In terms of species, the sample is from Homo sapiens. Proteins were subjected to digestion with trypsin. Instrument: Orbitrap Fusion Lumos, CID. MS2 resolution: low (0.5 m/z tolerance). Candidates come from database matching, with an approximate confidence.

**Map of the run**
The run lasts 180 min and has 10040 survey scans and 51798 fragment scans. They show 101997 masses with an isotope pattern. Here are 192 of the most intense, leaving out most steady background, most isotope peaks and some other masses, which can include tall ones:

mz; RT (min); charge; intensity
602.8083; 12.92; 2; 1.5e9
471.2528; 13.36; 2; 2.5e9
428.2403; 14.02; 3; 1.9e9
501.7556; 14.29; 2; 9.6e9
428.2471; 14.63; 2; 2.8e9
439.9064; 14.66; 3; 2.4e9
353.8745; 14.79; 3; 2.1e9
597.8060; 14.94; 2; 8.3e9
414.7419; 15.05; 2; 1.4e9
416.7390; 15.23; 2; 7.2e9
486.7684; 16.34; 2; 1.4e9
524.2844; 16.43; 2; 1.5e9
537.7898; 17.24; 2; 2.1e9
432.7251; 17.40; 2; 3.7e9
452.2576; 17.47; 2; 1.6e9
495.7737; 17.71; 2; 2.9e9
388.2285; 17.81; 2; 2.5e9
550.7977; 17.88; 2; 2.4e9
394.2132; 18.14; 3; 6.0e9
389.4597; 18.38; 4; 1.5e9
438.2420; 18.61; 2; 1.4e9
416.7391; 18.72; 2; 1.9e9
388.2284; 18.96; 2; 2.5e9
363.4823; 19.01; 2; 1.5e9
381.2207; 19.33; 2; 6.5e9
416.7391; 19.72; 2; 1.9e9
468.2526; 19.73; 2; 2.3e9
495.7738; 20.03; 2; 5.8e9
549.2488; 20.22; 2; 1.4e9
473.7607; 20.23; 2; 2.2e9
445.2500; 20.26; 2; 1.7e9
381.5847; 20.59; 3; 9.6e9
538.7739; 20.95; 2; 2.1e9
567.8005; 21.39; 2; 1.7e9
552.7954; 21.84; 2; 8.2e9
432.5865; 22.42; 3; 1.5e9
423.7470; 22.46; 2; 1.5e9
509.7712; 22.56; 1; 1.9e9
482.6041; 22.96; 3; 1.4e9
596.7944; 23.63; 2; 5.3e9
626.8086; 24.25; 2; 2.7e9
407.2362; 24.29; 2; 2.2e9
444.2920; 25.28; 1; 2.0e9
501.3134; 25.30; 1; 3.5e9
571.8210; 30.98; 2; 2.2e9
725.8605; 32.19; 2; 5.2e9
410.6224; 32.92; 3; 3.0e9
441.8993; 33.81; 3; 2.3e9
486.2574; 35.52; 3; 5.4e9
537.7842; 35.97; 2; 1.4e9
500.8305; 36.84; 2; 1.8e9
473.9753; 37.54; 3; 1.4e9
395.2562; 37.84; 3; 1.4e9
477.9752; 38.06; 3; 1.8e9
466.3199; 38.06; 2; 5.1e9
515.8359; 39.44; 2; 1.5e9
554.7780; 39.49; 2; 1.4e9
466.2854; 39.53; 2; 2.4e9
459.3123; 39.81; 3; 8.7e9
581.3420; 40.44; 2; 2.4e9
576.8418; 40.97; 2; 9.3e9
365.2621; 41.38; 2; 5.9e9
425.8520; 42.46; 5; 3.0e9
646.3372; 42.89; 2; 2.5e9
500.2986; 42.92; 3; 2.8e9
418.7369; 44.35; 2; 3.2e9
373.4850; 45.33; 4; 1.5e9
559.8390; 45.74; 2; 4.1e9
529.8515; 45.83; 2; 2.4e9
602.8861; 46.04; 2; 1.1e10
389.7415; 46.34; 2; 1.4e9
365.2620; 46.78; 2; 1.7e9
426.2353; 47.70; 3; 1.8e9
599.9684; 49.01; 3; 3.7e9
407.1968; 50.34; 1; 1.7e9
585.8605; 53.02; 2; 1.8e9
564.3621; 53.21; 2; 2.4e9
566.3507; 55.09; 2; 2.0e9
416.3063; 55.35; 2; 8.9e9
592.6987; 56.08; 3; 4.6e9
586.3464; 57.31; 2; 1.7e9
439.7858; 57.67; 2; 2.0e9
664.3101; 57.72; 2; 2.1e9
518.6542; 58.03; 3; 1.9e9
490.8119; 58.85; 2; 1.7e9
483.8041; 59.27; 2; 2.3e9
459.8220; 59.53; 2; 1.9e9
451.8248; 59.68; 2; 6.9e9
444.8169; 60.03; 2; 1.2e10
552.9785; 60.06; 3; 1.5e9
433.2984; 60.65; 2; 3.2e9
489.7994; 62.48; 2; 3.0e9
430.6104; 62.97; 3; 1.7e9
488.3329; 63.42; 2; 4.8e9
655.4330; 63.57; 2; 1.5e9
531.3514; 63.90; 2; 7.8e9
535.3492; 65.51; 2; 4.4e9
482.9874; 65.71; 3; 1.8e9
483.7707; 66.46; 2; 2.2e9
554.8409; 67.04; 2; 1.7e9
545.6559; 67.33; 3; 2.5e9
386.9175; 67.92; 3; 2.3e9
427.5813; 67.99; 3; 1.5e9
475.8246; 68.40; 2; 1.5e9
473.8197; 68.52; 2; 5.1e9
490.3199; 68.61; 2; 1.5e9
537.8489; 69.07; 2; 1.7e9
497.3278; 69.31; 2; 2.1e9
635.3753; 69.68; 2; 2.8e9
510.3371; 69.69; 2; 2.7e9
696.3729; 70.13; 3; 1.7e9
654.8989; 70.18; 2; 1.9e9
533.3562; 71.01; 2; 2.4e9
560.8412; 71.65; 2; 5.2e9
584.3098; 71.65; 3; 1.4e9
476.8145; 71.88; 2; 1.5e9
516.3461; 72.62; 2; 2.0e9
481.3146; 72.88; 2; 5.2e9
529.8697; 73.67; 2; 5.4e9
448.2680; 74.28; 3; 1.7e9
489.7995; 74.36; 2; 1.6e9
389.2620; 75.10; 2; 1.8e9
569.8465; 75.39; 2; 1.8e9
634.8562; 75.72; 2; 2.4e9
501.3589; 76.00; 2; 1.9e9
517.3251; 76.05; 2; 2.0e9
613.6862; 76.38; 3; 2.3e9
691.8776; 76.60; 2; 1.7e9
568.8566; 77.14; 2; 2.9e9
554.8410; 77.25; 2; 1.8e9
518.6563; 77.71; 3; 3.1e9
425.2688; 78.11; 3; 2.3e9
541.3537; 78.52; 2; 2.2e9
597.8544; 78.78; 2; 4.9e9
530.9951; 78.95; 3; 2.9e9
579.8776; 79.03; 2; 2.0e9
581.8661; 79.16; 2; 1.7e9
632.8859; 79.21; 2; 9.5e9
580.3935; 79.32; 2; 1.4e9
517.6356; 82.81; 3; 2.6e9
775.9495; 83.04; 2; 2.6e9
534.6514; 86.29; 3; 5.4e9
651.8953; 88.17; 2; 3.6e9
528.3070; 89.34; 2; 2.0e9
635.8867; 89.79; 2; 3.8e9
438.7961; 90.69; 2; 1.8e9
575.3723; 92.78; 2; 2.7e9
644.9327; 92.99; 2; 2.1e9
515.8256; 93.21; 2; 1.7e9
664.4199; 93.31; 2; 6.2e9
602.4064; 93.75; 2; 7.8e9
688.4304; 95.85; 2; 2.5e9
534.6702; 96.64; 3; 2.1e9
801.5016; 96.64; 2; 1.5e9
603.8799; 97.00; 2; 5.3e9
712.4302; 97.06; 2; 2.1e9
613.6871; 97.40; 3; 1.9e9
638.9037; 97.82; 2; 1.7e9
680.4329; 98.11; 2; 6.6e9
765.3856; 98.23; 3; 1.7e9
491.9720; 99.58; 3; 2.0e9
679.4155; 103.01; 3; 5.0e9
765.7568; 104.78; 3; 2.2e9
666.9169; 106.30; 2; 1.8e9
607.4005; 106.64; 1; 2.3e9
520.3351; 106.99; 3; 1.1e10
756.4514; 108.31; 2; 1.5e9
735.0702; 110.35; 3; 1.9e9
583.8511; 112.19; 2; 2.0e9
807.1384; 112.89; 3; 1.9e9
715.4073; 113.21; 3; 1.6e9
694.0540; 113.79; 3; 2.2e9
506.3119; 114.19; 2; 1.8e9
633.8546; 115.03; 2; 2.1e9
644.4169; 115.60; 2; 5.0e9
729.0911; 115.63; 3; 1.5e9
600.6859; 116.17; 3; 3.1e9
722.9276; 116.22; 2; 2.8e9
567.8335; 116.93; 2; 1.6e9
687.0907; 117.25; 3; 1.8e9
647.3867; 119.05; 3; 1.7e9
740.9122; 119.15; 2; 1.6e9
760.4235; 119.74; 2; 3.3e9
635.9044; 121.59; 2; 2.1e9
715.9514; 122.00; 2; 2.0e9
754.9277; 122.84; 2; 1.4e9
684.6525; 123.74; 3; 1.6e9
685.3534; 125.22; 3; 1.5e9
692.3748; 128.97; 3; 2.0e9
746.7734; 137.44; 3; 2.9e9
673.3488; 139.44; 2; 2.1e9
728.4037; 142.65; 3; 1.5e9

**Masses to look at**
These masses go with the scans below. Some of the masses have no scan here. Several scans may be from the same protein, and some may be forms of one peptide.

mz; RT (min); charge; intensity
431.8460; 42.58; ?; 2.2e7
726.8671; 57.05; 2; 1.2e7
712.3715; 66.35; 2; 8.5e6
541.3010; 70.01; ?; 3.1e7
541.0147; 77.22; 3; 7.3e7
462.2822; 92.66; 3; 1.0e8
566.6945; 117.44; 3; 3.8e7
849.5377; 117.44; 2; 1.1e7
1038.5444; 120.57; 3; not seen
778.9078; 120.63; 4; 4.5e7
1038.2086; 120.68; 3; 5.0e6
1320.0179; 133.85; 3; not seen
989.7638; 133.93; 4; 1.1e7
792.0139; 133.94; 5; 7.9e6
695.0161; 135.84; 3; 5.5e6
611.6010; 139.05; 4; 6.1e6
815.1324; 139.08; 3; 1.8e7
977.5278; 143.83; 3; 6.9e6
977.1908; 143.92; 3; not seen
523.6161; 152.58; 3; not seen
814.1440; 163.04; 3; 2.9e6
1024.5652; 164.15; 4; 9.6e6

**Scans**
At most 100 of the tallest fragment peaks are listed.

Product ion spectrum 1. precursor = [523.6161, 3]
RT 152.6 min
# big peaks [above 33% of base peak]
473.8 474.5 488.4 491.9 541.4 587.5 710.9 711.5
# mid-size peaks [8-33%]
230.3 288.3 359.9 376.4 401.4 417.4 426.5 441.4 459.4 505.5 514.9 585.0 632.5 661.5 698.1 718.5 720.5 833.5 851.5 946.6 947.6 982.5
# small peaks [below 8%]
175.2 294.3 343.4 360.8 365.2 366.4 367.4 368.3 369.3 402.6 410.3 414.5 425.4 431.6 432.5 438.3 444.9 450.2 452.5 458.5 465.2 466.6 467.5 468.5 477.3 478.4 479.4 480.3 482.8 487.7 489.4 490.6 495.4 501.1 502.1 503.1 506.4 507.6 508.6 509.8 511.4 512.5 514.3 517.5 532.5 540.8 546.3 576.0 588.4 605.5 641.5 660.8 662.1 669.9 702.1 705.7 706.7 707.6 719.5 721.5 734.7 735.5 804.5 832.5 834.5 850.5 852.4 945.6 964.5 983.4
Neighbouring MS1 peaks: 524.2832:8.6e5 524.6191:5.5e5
Sequence: [TMT6plex]-FDIDMMVSLLR
Confidence: very strong
Could also be: none in contention
Source protein: Mitochondrial assembly of ribosomal large subunit protein 1 (MALSU1, Q96EH3)
Annotation:
175.2 y1
288.3 y2
294.3 y5(2+)
359.9 y6(2+)
401.4 y3
402.6 y3 isotope
425.4 y7(2+)
426.5 b5(2+)
473.8 y8-18(2+)
488.4 y4
489.4 y4 isotope
491.9 b6(2+)
541.4 b7(2+)
585.0 b8(2+)
587.5 y5
588.4 y5 isotope
605.5 b3
632.5 b9-18(2+)
698.1 b10(2+)
718.5 y6
719.5 y6 isotope
720.5 b4
721.5 b4 isotope
833.5 b5-18
834.5 b5-18 isotope
851.5 b5
852.4 b5 isotope
946.6 y8-18
947.6 y8-18 isotope
982.5 b6
983.4 b6 isotope

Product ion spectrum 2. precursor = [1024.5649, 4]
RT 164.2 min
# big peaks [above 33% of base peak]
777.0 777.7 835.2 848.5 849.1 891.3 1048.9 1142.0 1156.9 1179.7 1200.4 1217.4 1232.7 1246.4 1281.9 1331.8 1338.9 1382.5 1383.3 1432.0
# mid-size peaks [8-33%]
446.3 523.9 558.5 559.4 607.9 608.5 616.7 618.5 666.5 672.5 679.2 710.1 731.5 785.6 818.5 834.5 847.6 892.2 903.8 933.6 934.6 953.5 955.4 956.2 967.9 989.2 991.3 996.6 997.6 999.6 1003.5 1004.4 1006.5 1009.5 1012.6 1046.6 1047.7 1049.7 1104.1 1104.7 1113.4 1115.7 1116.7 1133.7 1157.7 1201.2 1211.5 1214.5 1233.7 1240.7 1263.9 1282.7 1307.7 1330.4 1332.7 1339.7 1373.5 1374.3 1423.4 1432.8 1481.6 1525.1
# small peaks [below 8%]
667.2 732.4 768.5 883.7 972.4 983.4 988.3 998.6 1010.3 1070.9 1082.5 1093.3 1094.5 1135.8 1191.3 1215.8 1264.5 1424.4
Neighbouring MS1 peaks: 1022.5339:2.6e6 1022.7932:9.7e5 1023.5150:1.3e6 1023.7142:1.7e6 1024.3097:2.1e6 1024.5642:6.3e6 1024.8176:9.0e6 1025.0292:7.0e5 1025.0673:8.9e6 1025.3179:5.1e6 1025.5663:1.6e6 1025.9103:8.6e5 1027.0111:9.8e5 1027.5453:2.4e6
Sequence: [TMT6plex]-LGFALSDISVVSNYSSEWELDPVK[TMT6plex]DVLILSALR at M+1
Confidence: very strong
Could also be: none in contention
Source protein: Interferon-induced protein 44 (IFI44, Q8TCB0)
Annotation:
446.3 y4
618.5 b4
672.5 y6
679.2 y10(2+)
731.5 b5
732.4 b5 isotope
768.5 y7-17
777.0 y12(2+)
785.6 y7
818.5 b6
834.5 y13(2+)
891.3 y14(2+)
933.6 b7
934.6 b7 isotope
999.6 y9
1046.6 b8
1047.7 b8 isotope
1048.9 y16(2+)
1113.4 y17(2+)
1115.7 b9-18
1116.7 b9-18 isotope
1133.7 b9
1156.9 y18(2+)
1191.3 y19-18(2+)
1200.4 y19(2+)
1232.7 b10
1233.7 b10 isotope
1281.9 y20(2+)
1331.8 b11
1332.7 b11 isotope
1338.9 y21(2+)
1382.5 y22(2+)
1432.0 y23(2+)
1481.6 y24(2+)
1525.1 y25(2+)

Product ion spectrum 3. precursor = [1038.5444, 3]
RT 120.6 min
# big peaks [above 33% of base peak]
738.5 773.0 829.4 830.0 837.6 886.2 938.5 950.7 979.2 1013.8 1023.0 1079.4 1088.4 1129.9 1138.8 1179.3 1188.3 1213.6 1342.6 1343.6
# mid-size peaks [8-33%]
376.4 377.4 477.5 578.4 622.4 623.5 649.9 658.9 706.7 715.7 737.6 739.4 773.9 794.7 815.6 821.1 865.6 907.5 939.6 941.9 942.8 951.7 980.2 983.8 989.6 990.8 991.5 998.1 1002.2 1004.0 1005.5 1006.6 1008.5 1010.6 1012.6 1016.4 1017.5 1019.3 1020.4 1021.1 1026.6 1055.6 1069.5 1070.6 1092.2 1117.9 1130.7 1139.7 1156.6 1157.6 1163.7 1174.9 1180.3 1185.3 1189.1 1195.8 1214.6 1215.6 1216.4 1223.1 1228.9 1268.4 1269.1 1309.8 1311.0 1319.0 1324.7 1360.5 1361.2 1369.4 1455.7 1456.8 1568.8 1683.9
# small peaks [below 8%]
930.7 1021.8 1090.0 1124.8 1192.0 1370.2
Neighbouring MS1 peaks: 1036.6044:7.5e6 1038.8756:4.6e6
Sequence: [TMT6plex]-ALNEHHVNATLDLIEGSMTVC[Carbamidomethyl]TTK[TMT6plex] at M+1
Confidence: very strong
Could also be: none in contention
Source protein: KRR1 small subunit processome component homolog (KRR1, Q13601)
Annotation:
376.4 y1
477.5 y2
578.4 y3
658.9 b10(2+)
715.7 b11(2+)
738.5 y4
739.4 y4 isotope
773.0 b12(2+)
829.4 b13(2+)
837.6 y5
886.2 b14(2+)
938.5 y6
939.6 y6 isotope
950.7 b15(2+)
979.2 b16(2+)
1012.6 b7-18
1013.8 b17-18(2+)
1023.0 b17(2+)
1069.5 y7
1070.6 y7 isotope
1088.4 b18(2+)
1129.9 b19-18(2+)
1138.8 b19(2+)
1156.6 y8
1157.6 y8 isotope
1179.3 b20-18(2+)
1188.3 b20(2+)
1213.6 y9
1214.6 y9 isotope
1228.9 y20(2+)
1268.4 b21(2+)
1309.8 b22-18(2+)
1319.0 b22(2+)
1324.7 y10-18
1342.6 y10
1343.6 y10 isotope
1369.4 b23(2+)
1455.7 y11
1456.8 y11 isotope
1568.8 y12
1683.9 y13

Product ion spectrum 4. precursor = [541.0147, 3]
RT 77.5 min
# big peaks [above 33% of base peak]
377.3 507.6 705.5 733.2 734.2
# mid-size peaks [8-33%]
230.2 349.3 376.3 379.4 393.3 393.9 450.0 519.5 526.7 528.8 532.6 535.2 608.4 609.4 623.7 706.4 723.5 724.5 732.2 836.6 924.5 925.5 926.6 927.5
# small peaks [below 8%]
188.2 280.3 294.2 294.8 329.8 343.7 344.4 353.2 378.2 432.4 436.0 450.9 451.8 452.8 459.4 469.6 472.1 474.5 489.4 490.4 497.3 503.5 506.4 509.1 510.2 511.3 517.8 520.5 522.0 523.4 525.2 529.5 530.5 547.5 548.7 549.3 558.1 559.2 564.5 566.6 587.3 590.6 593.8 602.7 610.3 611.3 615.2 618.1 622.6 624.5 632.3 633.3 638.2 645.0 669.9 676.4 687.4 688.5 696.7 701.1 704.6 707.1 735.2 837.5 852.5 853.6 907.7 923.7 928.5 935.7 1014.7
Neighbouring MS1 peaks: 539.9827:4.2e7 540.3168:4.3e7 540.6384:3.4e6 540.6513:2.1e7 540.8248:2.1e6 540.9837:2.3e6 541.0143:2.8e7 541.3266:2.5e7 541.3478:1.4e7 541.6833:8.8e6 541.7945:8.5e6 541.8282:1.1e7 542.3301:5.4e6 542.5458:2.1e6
Sequence: [TMT6plex]-K[TMT6plex]VVLDTMK[TMT6plex]
Confidence: very strong
Could also be: none in contention
Source protein: KRR1 small subunit processome component homolog (KRR1, Q13601)
Annotation:
376.3 y1
393.3 b3(2+)
450.0 b4(2+)
489.4 y2-18
507.6 b5(2+)
535.2 prec-18(3+)
608.4 y3
609.4 y3 isotope
623.7 b7(2+)
723.5 y4
836.6 y5
837.5 y5 isotope
935.7 y6

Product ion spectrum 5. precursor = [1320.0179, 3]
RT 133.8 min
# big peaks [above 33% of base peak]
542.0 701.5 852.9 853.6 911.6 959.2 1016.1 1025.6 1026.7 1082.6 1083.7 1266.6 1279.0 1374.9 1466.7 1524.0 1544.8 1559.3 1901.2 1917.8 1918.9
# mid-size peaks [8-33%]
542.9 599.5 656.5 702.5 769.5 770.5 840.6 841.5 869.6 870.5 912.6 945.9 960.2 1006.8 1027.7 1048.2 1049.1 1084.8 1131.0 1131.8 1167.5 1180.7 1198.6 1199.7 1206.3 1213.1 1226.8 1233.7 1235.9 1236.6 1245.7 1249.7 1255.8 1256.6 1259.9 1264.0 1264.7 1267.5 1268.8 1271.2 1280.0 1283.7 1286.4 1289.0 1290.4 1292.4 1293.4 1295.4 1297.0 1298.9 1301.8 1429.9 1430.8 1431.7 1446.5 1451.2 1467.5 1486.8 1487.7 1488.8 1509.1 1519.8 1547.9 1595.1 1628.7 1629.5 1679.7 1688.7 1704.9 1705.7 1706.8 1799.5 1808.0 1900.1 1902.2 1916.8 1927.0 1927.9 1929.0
Sequence: [TMT6plex]-LQQGLAAN[Deamidated]PSGYGPLTELPDWSYADGRPAPPMK[TMT6plex] at M+1
Confidence: strong
Could also be: none in contention
Source protein: Large ribosomal subunit protein mL52 (MRPL52, Q86TS9)
Annotation:
542.0 y8(2+)
599.5 b3 or y9(2+)
656.5 b4
701.5 y4
702.5 y4 isotope
769.5 b5
840.6 b6
841.5 b6 isotope
852.9 y13(2+)
869.6 y6
870.5 y6 isotope
911.6 b7
912.6 b7 isotope
959.2 y15(2+)
1025.6 y7
1026.7 y7 isotope
1082.6 y8
1083.7 y8 isotope
1131.0 y18(2+)
1180.7 y9-17
1235.9 y20(2+)
1249.7 b11-18
1264.0 y21(2+) or b22(2+)
1268.8 y10
1430.8 b12
1466.7 b26(2+) or y25(2+)
1524.0 y26(2+)
1544.8 b27(2+)
1559.3 y27(2+)
1595.1 y28(2+)
1628.7 b29(2+)
1704.9 y13
1705.7 y13 isotope
1808.0 y32(2+)
1916.8 y15

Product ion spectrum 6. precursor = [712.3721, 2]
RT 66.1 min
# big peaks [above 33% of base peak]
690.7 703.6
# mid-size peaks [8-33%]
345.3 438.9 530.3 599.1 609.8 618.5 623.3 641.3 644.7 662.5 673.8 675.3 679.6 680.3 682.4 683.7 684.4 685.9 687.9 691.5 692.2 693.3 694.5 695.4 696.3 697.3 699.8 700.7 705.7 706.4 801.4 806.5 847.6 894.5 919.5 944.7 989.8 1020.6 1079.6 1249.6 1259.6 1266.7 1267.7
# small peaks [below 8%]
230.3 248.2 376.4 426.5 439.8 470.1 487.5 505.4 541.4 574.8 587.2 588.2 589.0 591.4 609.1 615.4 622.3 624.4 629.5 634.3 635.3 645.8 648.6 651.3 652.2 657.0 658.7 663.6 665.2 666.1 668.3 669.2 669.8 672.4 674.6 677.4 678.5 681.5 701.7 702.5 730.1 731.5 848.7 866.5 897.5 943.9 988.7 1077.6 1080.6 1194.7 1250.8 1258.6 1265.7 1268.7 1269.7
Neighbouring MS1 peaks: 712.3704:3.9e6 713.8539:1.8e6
Sequence: [TMT6plex]-DGQYLLTGGDR
Confidence: very strong
Could also be: none in contention
Source protein: Lipopolysaccharide-responsive and beige-like anchor protein (LRBA, P50851)
Annotation:
345.3 b1
438.9 y8-18(2+)
505.4 y5
530.3 b3
618.5 y6
675.3 b4-18
693.3 b4
703.6 prec-18(2+)
731.5 y7
806.5 b5
894.5 y8
919.5 b6
1020.6 b7
1077.6 b8
1079.6 y10
1080.6 y10 isotope
1249.6 b10
1250.8 b10 isotope

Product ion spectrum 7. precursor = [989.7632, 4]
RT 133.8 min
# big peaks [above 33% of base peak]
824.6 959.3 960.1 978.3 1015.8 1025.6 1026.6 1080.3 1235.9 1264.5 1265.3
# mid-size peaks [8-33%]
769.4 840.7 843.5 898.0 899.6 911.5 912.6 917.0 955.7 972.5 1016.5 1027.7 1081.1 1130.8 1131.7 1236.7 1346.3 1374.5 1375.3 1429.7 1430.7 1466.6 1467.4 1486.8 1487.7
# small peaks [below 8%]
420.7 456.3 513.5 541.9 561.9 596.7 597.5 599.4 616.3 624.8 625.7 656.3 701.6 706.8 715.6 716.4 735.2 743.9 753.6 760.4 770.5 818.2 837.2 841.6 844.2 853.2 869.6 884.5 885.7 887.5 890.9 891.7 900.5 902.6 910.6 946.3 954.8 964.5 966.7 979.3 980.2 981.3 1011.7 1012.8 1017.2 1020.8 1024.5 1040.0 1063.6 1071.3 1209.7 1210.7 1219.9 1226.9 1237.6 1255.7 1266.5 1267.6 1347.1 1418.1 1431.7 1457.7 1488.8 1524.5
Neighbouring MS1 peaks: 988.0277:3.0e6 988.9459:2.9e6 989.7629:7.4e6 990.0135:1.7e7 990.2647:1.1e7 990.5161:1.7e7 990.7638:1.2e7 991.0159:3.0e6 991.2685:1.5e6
Sequence: [TMT6plex]-LQQGLAANPSGYGPLTELPDWSYADGRPAPPMK[TMT6plex]
Confidence: very strong
Could also be: none in contention
Source protein: Large ribosomal subunit protein mL52 (MRPL52, Q86TS9)
Annotation:
656.3 b4
769.4 b5
770.5 b5 isotope
840.7 b6
841.6 b6 isotope
843.5 y21(3+)
869.6 y6
899.6 b16(2+)
911.5 b7
912.6 b7 isotope
959.3 y15(2+)
978.3 y25(3+)
1015.8 y16(2+)
1025.6 y7 or b8
1080.3 y17(2+)
1130.8 y18(2+)
1209.7 b10
1235.9 y20(2+)
1264.5 y21(2+)
1374.5 y23(2+)
1429.7 b12
1430.7 b12 isotope
1466.6 y25(2+) or b26(2+)
1486.8 b13

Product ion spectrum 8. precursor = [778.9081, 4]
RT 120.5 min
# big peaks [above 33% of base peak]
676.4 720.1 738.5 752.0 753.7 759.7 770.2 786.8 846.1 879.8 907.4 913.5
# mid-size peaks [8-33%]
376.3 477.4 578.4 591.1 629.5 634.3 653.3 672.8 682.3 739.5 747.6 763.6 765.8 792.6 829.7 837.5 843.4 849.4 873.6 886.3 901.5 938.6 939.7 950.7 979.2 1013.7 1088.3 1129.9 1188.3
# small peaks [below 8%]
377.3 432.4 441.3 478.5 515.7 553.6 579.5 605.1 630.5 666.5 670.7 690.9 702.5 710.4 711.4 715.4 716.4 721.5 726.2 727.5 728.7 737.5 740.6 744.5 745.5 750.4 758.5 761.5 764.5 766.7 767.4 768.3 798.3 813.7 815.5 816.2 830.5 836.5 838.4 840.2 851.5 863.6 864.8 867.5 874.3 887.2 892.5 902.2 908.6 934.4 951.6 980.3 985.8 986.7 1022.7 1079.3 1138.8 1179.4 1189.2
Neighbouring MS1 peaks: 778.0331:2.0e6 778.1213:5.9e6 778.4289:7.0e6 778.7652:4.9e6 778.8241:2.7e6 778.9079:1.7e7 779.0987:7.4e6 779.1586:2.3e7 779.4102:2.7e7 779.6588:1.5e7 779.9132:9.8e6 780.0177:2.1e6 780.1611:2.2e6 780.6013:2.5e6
Sequence: [TMT6plex]-ALNEHHVNATLDLIEGSMTVC[Carbamidomethyl]TTK[TMT6plex]
Confidence: very strong
Could also be: none in contention
Source protein: KRR1 small subunit processome component homolog (KRR1, Q13601)
Annotation:
376.3 y1
377.3 y1 isotope
477.4 y2
478.5 y2 isotope
578.4 y3
579.5 y3 isotope
629.5 a4
634.3 b15(3+)
653.3 b16(3+)
682.3 b17(3+)
738.5 y4
739.5 y4 isotope
759.7 b19(3+)
792.6 b20(3+)
829.7 b13(2+)
837.5 y5
838.4 y5 isotope
846.1 b21(3+)
879.8 b22(3+)
886.3 b14(2+)
913.5 b23(3+) or b6-18
938.6 y6
939.7 y6 isotope
950.7 b15(2+)
979.2 b16(2+)
1013.7 b17-18(2+) or b7-17
1088.3 b18(2+)
1129.9 b19-18(2+)
1188.3 b20(2+)

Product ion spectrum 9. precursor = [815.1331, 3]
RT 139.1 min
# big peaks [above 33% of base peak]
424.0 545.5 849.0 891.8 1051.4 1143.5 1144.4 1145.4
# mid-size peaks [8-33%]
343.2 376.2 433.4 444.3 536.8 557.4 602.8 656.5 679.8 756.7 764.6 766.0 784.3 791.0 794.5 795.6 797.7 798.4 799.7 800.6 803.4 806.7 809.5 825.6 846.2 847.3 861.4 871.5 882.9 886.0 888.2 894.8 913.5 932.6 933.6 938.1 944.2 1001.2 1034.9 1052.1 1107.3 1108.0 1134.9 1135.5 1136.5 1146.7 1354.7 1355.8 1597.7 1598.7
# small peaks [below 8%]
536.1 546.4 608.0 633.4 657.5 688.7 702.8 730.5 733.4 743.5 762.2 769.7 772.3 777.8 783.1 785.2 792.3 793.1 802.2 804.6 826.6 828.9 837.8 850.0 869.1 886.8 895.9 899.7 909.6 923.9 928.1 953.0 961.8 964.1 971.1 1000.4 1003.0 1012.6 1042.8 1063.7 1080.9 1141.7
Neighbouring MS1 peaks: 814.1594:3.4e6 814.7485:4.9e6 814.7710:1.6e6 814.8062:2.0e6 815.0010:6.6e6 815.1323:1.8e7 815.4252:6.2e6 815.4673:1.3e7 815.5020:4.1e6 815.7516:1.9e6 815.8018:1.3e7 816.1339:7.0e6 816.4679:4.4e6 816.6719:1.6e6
Sequence: [TMT6plex]-LTLVFEFC[Carbamidomethyl]DQDLK[TMT6plex]K[TMT6plex]
Confidence: very strong
Could also be: none in contention
Source protein: Cyclin-dependent kinase 5 (CDK5, Q00535)
Annotation:
343.2 b1
376.2 y1
424.0 y3(2+)
444.3 b2
545.5 y5(2+)
557.4 b3
602.8 y6(2+)
656.5 b4
657.5 b4 isotope
733.4 y2
756.7 y8(2+)
799.7 b11(2+)
803.4 b5
894.8 y10(2+)
932.6 b6
944.2 y11(2+)
1034.9 b13(2+)
1051.4 y13(2+)
1354.7 b9
1355.8 b9 isotope
1597.7 b11

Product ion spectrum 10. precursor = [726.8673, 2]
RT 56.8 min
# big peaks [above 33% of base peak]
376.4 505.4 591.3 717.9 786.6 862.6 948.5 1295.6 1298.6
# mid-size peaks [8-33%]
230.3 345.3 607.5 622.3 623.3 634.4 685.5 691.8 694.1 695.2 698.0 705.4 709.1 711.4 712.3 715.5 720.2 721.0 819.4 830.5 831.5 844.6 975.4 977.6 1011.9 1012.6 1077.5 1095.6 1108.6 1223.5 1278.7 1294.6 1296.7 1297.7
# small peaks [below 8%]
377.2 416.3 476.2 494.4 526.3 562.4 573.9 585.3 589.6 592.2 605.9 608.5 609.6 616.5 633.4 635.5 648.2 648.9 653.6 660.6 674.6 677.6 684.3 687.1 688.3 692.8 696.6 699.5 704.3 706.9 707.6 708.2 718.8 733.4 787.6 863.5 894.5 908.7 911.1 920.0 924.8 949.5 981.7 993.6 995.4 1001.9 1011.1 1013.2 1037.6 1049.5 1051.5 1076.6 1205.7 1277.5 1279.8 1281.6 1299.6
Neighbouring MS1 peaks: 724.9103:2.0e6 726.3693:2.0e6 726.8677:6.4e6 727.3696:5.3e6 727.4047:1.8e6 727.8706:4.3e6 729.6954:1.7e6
Sequence: [TMT6plex]-DMDEVEEK[TMT6plex]
Confidence: very strong
Could also be: none in contention
Source protein: Molybdopterin synthase catalytic subunit (MOCS2, O96007)
Annotation:
345.3 b1
376.4 y1
377.2 y1 isotope
476.2 b2
505.4 y2
591.3 b3
592.2 b3 isotope
616.5 y3-18
634.4 y3
635.5 y3 isotope
715.5 y4-18
717.9 prec-18(2+)
733.4 y4
819.4 b5
844.6 y5-18
862.6 y5
863.5 y5 isotope
948.5 b6
949.5 b6 isotope
977.6 y6
1049.5 a7
1077.5 b7
1108.6 y7

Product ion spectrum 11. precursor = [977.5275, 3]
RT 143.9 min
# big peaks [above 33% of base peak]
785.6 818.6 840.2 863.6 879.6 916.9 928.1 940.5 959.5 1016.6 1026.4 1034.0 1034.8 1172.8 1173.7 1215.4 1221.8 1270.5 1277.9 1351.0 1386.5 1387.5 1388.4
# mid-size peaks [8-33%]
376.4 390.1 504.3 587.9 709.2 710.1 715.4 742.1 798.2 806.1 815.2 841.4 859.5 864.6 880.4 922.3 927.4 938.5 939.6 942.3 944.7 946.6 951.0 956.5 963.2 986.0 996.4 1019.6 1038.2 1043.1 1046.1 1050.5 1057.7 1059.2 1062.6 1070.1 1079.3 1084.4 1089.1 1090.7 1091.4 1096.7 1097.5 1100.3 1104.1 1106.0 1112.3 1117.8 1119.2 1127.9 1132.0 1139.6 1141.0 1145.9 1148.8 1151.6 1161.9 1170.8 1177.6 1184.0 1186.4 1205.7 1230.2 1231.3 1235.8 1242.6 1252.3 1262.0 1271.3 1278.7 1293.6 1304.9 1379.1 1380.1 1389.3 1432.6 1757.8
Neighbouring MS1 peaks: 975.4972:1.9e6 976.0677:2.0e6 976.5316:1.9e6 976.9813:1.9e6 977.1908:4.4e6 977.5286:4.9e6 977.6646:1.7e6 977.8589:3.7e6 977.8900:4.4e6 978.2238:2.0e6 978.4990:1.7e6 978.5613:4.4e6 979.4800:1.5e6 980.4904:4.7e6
Sequence: [TMT6plex]-C[Carbamidomethyl]YSAEVVTLWYRPPDVLFGAK[TMT6plex] at M+1
Confidence: very strong
Could also be: none in contention
Source protein: Cyclin-dependent kinase 5 (CDK5, Q00535)
Annotation:
376.4 y1
390.1 b1
504.3 y3
863.6 y6
864.6 y6 isotope
879.6 b12(2+)
928.1 b13(2+)
946.6 y14(2+)
996.4 y15(2+)
1034.0 b15(2+)
1046.1 y16(2+)
1139.6 b8
1145.9 y18(2+)
1172.8 y9
1173.7 y9 isotope
1242.6 b19(2+)
1270.5 y20(2+)
1277.9 b20(2+)
1757.8 b12

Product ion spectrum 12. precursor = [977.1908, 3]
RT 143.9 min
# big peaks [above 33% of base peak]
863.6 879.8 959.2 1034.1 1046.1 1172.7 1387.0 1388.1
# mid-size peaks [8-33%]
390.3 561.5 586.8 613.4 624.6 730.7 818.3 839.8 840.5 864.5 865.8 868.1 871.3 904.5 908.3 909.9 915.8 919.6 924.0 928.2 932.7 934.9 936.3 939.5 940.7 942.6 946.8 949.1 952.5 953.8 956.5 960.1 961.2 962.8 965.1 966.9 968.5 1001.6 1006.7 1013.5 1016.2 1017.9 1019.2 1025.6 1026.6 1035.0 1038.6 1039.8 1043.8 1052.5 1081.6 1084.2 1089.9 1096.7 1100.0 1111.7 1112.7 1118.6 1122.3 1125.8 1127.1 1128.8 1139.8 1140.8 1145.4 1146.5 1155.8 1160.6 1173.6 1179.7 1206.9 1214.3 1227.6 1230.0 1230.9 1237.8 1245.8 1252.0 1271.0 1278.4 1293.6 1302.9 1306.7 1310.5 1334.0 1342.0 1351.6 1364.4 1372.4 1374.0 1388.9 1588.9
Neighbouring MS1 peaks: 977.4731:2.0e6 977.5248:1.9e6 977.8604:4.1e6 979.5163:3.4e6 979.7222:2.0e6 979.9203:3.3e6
Sequence: [TMT6plex]-C[Carbamidomethyl]YSAEVVTLWYRPPDVLFGAK[TMT6plex]
Confidence: strong
Could also be: none in contention
Source protein: Cyclin-dependent kinase 5 (CDK5, Q00535)
Annotation:
390.3 b1
839.8 y12(2+)
840.5 b5
863.6 y6
864.5 y6 isotope
879.8 b12(2+)
928.2 b13(2+)
939.5 b6
946.8 y14(2+)
1034.1 b15(2+)
1038.6 b7
1046.1 y16(2+)
1172.7 y9
1173.6 y9 isotope
1271.0 y20(2+)

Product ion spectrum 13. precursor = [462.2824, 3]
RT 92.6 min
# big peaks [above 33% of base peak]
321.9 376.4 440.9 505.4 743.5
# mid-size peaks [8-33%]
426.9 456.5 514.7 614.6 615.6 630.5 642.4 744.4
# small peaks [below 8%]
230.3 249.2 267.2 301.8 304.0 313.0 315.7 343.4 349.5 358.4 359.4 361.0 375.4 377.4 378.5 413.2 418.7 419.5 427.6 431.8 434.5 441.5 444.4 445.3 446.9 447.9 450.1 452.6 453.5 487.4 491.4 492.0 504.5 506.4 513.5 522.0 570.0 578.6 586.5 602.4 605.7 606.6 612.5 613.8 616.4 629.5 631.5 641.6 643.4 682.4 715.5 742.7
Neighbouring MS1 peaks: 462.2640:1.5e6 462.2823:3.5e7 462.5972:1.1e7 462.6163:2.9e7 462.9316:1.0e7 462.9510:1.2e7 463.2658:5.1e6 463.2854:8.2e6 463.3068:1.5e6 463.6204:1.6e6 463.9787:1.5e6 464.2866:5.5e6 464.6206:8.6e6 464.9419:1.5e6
Sequence: [TMT6plex]-LTWLHEK[TMT6plex]
Confidence: very strong
Could also be: none in contention
Source protein: Interferon-induced protein 44 (IFI44, Q8TCB0)
Annotation:
321.9 y3(2+)
376.4 y1
377.4 y1 isotope
378.5 y4(2+)
440.9 b5(2+)
444.4 b2
456.5 prec-18(3+)
505.4 y2 or b6(2+)
602.4 a3
630.5 b3
631.5 b3 isotope
642.4 y3
643.4 y3 isotope
743.5 b4
744.4 b4 isotope

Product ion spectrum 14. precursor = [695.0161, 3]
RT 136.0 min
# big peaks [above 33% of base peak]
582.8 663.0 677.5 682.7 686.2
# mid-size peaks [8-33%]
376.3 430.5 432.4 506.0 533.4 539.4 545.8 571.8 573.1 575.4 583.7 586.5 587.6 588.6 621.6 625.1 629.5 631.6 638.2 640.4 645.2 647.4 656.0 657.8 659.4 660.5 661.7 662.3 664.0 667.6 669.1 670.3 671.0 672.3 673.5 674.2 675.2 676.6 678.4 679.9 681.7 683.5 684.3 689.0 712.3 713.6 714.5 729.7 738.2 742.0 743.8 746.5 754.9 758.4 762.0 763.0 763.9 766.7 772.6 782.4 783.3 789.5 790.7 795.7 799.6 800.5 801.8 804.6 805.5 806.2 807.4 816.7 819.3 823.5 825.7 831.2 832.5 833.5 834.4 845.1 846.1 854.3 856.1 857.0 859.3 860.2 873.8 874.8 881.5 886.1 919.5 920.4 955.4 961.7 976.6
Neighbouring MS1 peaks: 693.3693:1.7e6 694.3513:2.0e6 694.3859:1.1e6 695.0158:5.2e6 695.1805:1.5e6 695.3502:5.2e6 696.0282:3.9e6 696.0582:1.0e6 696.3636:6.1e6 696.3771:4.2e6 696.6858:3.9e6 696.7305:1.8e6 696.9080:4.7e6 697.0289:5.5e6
Sequence: [TMT6plex]-WPYQN[Deamidated]GFTFHTWLR
Confidence: very strong
Could also be: none in contention
Source protein: Lipopolysaccharide-responsive and beige-like anchor protein (LRBA, P50851)
Annotation:
575.4 y4
582.8 y9(2+)
676.6 b3
677.5 b9-18(2+)
686.2 b9(2+)
804.6 b4
976.6 b6

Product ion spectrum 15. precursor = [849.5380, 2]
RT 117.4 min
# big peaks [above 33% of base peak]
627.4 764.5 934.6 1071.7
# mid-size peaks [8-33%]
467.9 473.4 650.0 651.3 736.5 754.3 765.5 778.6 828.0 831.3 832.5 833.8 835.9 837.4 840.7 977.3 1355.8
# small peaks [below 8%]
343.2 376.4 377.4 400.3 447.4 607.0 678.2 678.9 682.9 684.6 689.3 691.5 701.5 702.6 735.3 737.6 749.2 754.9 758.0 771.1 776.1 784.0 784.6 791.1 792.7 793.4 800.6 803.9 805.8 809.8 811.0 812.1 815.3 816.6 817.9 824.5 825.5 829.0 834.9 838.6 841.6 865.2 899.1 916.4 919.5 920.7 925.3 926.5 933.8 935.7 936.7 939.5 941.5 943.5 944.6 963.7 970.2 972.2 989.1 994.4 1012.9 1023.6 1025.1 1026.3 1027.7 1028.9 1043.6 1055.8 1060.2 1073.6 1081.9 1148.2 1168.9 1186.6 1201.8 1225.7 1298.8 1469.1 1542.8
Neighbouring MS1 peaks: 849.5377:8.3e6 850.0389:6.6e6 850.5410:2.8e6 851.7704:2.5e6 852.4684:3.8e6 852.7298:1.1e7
Sequence: [TMT6plex]-LGPPGLPPLPGPK[TMT6plex]
Confidence: very strong
Could also be: none in contention
Source protein: Isoform 5 of Splicing factor 1 (SF1, Q15637-5)
Annotation:
343.2 b1
376.4 y1
400.3 b2
467.9 y7(2+)
473.4 y2
627.4 y4
650.0 y11(2+)
651.3 b5
736.5 a6
764.5 b6
765.5 b6 isotope
837.4 y6
838.6 y6 isotope
840.7 prec-18(2+)
934.6 y7
935.7 y7 isotope
1071.7 b9
1201.8 y10
1225.7 b11
1298.8 y11
1355.8 y12

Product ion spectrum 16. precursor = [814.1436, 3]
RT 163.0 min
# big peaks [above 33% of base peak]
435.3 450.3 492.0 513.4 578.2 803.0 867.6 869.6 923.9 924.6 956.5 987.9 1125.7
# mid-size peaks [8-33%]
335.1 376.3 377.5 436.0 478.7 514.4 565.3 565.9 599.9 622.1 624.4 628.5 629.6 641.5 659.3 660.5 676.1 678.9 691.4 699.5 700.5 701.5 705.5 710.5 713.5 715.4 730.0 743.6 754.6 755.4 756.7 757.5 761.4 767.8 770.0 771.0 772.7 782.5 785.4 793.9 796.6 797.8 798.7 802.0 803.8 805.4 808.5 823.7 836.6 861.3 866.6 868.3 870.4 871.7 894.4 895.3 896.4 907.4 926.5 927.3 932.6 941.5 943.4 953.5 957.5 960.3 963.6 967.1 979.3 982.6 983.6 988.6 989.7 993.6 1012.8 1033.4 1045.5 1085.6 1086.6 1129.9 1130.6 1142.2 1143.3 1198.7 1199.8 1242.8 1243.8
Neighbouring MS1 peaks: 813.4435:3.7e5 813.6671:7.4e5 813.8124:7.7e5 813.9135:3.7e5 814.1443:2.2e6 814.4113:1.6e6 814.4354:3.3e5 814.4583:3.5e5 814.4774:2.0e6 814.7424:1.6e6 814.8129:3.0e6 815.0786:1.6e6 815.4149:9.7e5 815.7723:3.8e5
Sequence: [TMT6plex]-DAVIALGIFLIESDLQHK[TMT6plex]
Confidence: very strong
Could also be: none in contention
Source protein: Phosphatidylinositol 4-kinase alpha (PI4KA, P42356)
Annotation:
376.3 y1
435.3 y5(2+) or b7(2+)
492.0 b8(2+)
513.4 y2
514.4 y2 isotope
565.3 b9(2+)
622.1 b10(2+)
624.4 y3-17
628.5 b4
641.5 y3
699.5 b5 or y17(3+)
730.0 y10(2+)
754.6 y4
869.6 y5 or b7
956.5 y6
957.5 y6 isotope
963.6 y15(2+)
982.6 b8
1033.4 b17(2+)
1085.6 y7
1086.6 y7 isotope
1198.7 y8
1199.8 y8 isotope
1242.8 b10
1243.8 b10 isotope

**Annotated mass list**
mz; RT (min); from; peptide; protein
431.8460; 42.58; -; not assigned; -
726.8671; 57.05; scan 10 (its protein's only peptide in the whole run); [TMT6plex]-DMDEVEEK[TMT6plex]; MOCS2 (rests on one peptide)
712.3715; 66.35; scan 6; [TMT6plex]-DGQYLLTGGDR; LRBA
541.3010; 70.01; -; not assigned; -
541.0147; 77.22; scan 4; [TMT6plex]-K[TMT6plex]VVLDTMK[TMT6plex]; KRR1
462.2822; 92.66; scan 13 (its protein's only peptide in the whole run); [TMT6plex]-LTWLHEK[TMT6plex]; IFI44 (rests on one peptide)
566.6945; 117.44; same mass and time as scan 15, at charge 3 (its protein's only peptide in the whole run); [TMT6plex]-LGPPGLPPLPGPK[TMT6plex]; SF1 (rests on one peptide)
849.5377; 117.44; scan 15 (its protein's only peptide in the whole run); [TMT6plex]-LGPPGLPPLPGPK[TMT6plex]; SF1 (rests on one peptide)
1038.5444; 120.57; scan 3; [TMT6plex]-ALNEHHVNATLDLIEGSMTVC[Carbamidomethyl]TTK[TMT6plex] at M+1; KRR1
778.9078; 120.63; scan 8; [TMT6plex]-ALNEHHVNATLDLIEGSMTVC[Carbamidomethyl]TTK[TMT6plex]; KRR1
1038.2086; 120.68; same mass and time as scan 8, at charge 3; [TMT6plex]-ALNEHHVNATLDLIEGSMTVC[Carbamidomethyl]TTK[TMT6plex]; KRR1
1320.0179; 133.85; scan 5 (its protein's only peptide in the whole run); [TMT6plex]-LQQGLAAN[Deamidated]PSGYGPLTELPDWSYADGRPAPPMK[TMT6plex] at M+1; MRPL52 (rests on one peptide)
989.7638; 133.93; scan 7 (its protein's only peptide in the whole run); [TMT6plex]-LQQGLAANPSGYGPLTELPDWSYADGRPAPPMK[TMT6plex]; MRPL52 (rests on one peptide)
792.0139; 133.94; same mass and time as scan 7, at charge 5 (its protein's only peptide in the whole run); [TMT6plex]-LQQGLAANPSGYGPLTELPDWSYADGRPAPPMK[TMT6plex]; MRPL52 (rests on one peptide)
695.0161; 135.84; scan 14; [TMT6plex]-WPYQN[Deamidated]GFTFHTWLR; LRBA
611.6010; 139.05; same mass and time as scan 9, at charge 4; [TMT6plex]-LTLVFEFC[Carbamidomethyl]DQDLK[TMT6plex]K[TMT6plex]; CDK5
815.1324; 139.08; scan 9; [TMT6plex]-LTLVFEFC[Carbamidomethyl]DQDLK[TMT6plex]K[TMT6plex]; CDK5
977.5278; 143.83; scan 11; [TMT6plex]-C[Carbamidomethyl]YSAEVVTLWYRPPDVLFGAK[TMT6plex] at M+1; CDK5
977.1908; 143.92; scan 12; [TMT6plex]-C[Carbamidomethyl]YSAEVVTLWYRPPDVLFGAK[TMT6plex]; CDK5
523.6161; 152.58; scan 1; [TMT6plex]-FDIDMMVSLLR; MALSU1
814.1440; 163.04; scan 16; [TMT6plex]-DAVIALGIFLIESDLQHK[TMT6plex]; PI4KA
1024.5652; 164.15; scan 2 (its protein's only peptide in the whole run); [TMT6plex]-LGFALSDISVVSNYSSEWELDPVK[TMT6plex]DVLILSALR at M+1; IFI44 (rests on one peptide)

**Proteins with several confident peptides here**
- Scans 2 and 13: 2 peptides of Interferon-induced protein 44 (IFI44, Q8TCB0). These scans cover residues 7-13 and 379-411 of its 444 residues.
- Scans 3, 4 and 8: 2 peptides of KRR1 small subunit processome component homolog (KRR1, Q13601). These scans cover residues 82-105 and 204-211 of its 381 residues.
- Scans 6 and 14: 2 peptides of Lipopolysaccharide-responsive and beige-like anchor protein (LRBA, P50851). These scans cover residues 225-238 and 2790-2800 of its 2863 residues.
- Scans 9, 11 and 12: 2 peptides of Cyclin-dependent kinase 5 (CDK5, Q00535). These scans cover residues 76-89 and 157-177 of its 292 residues.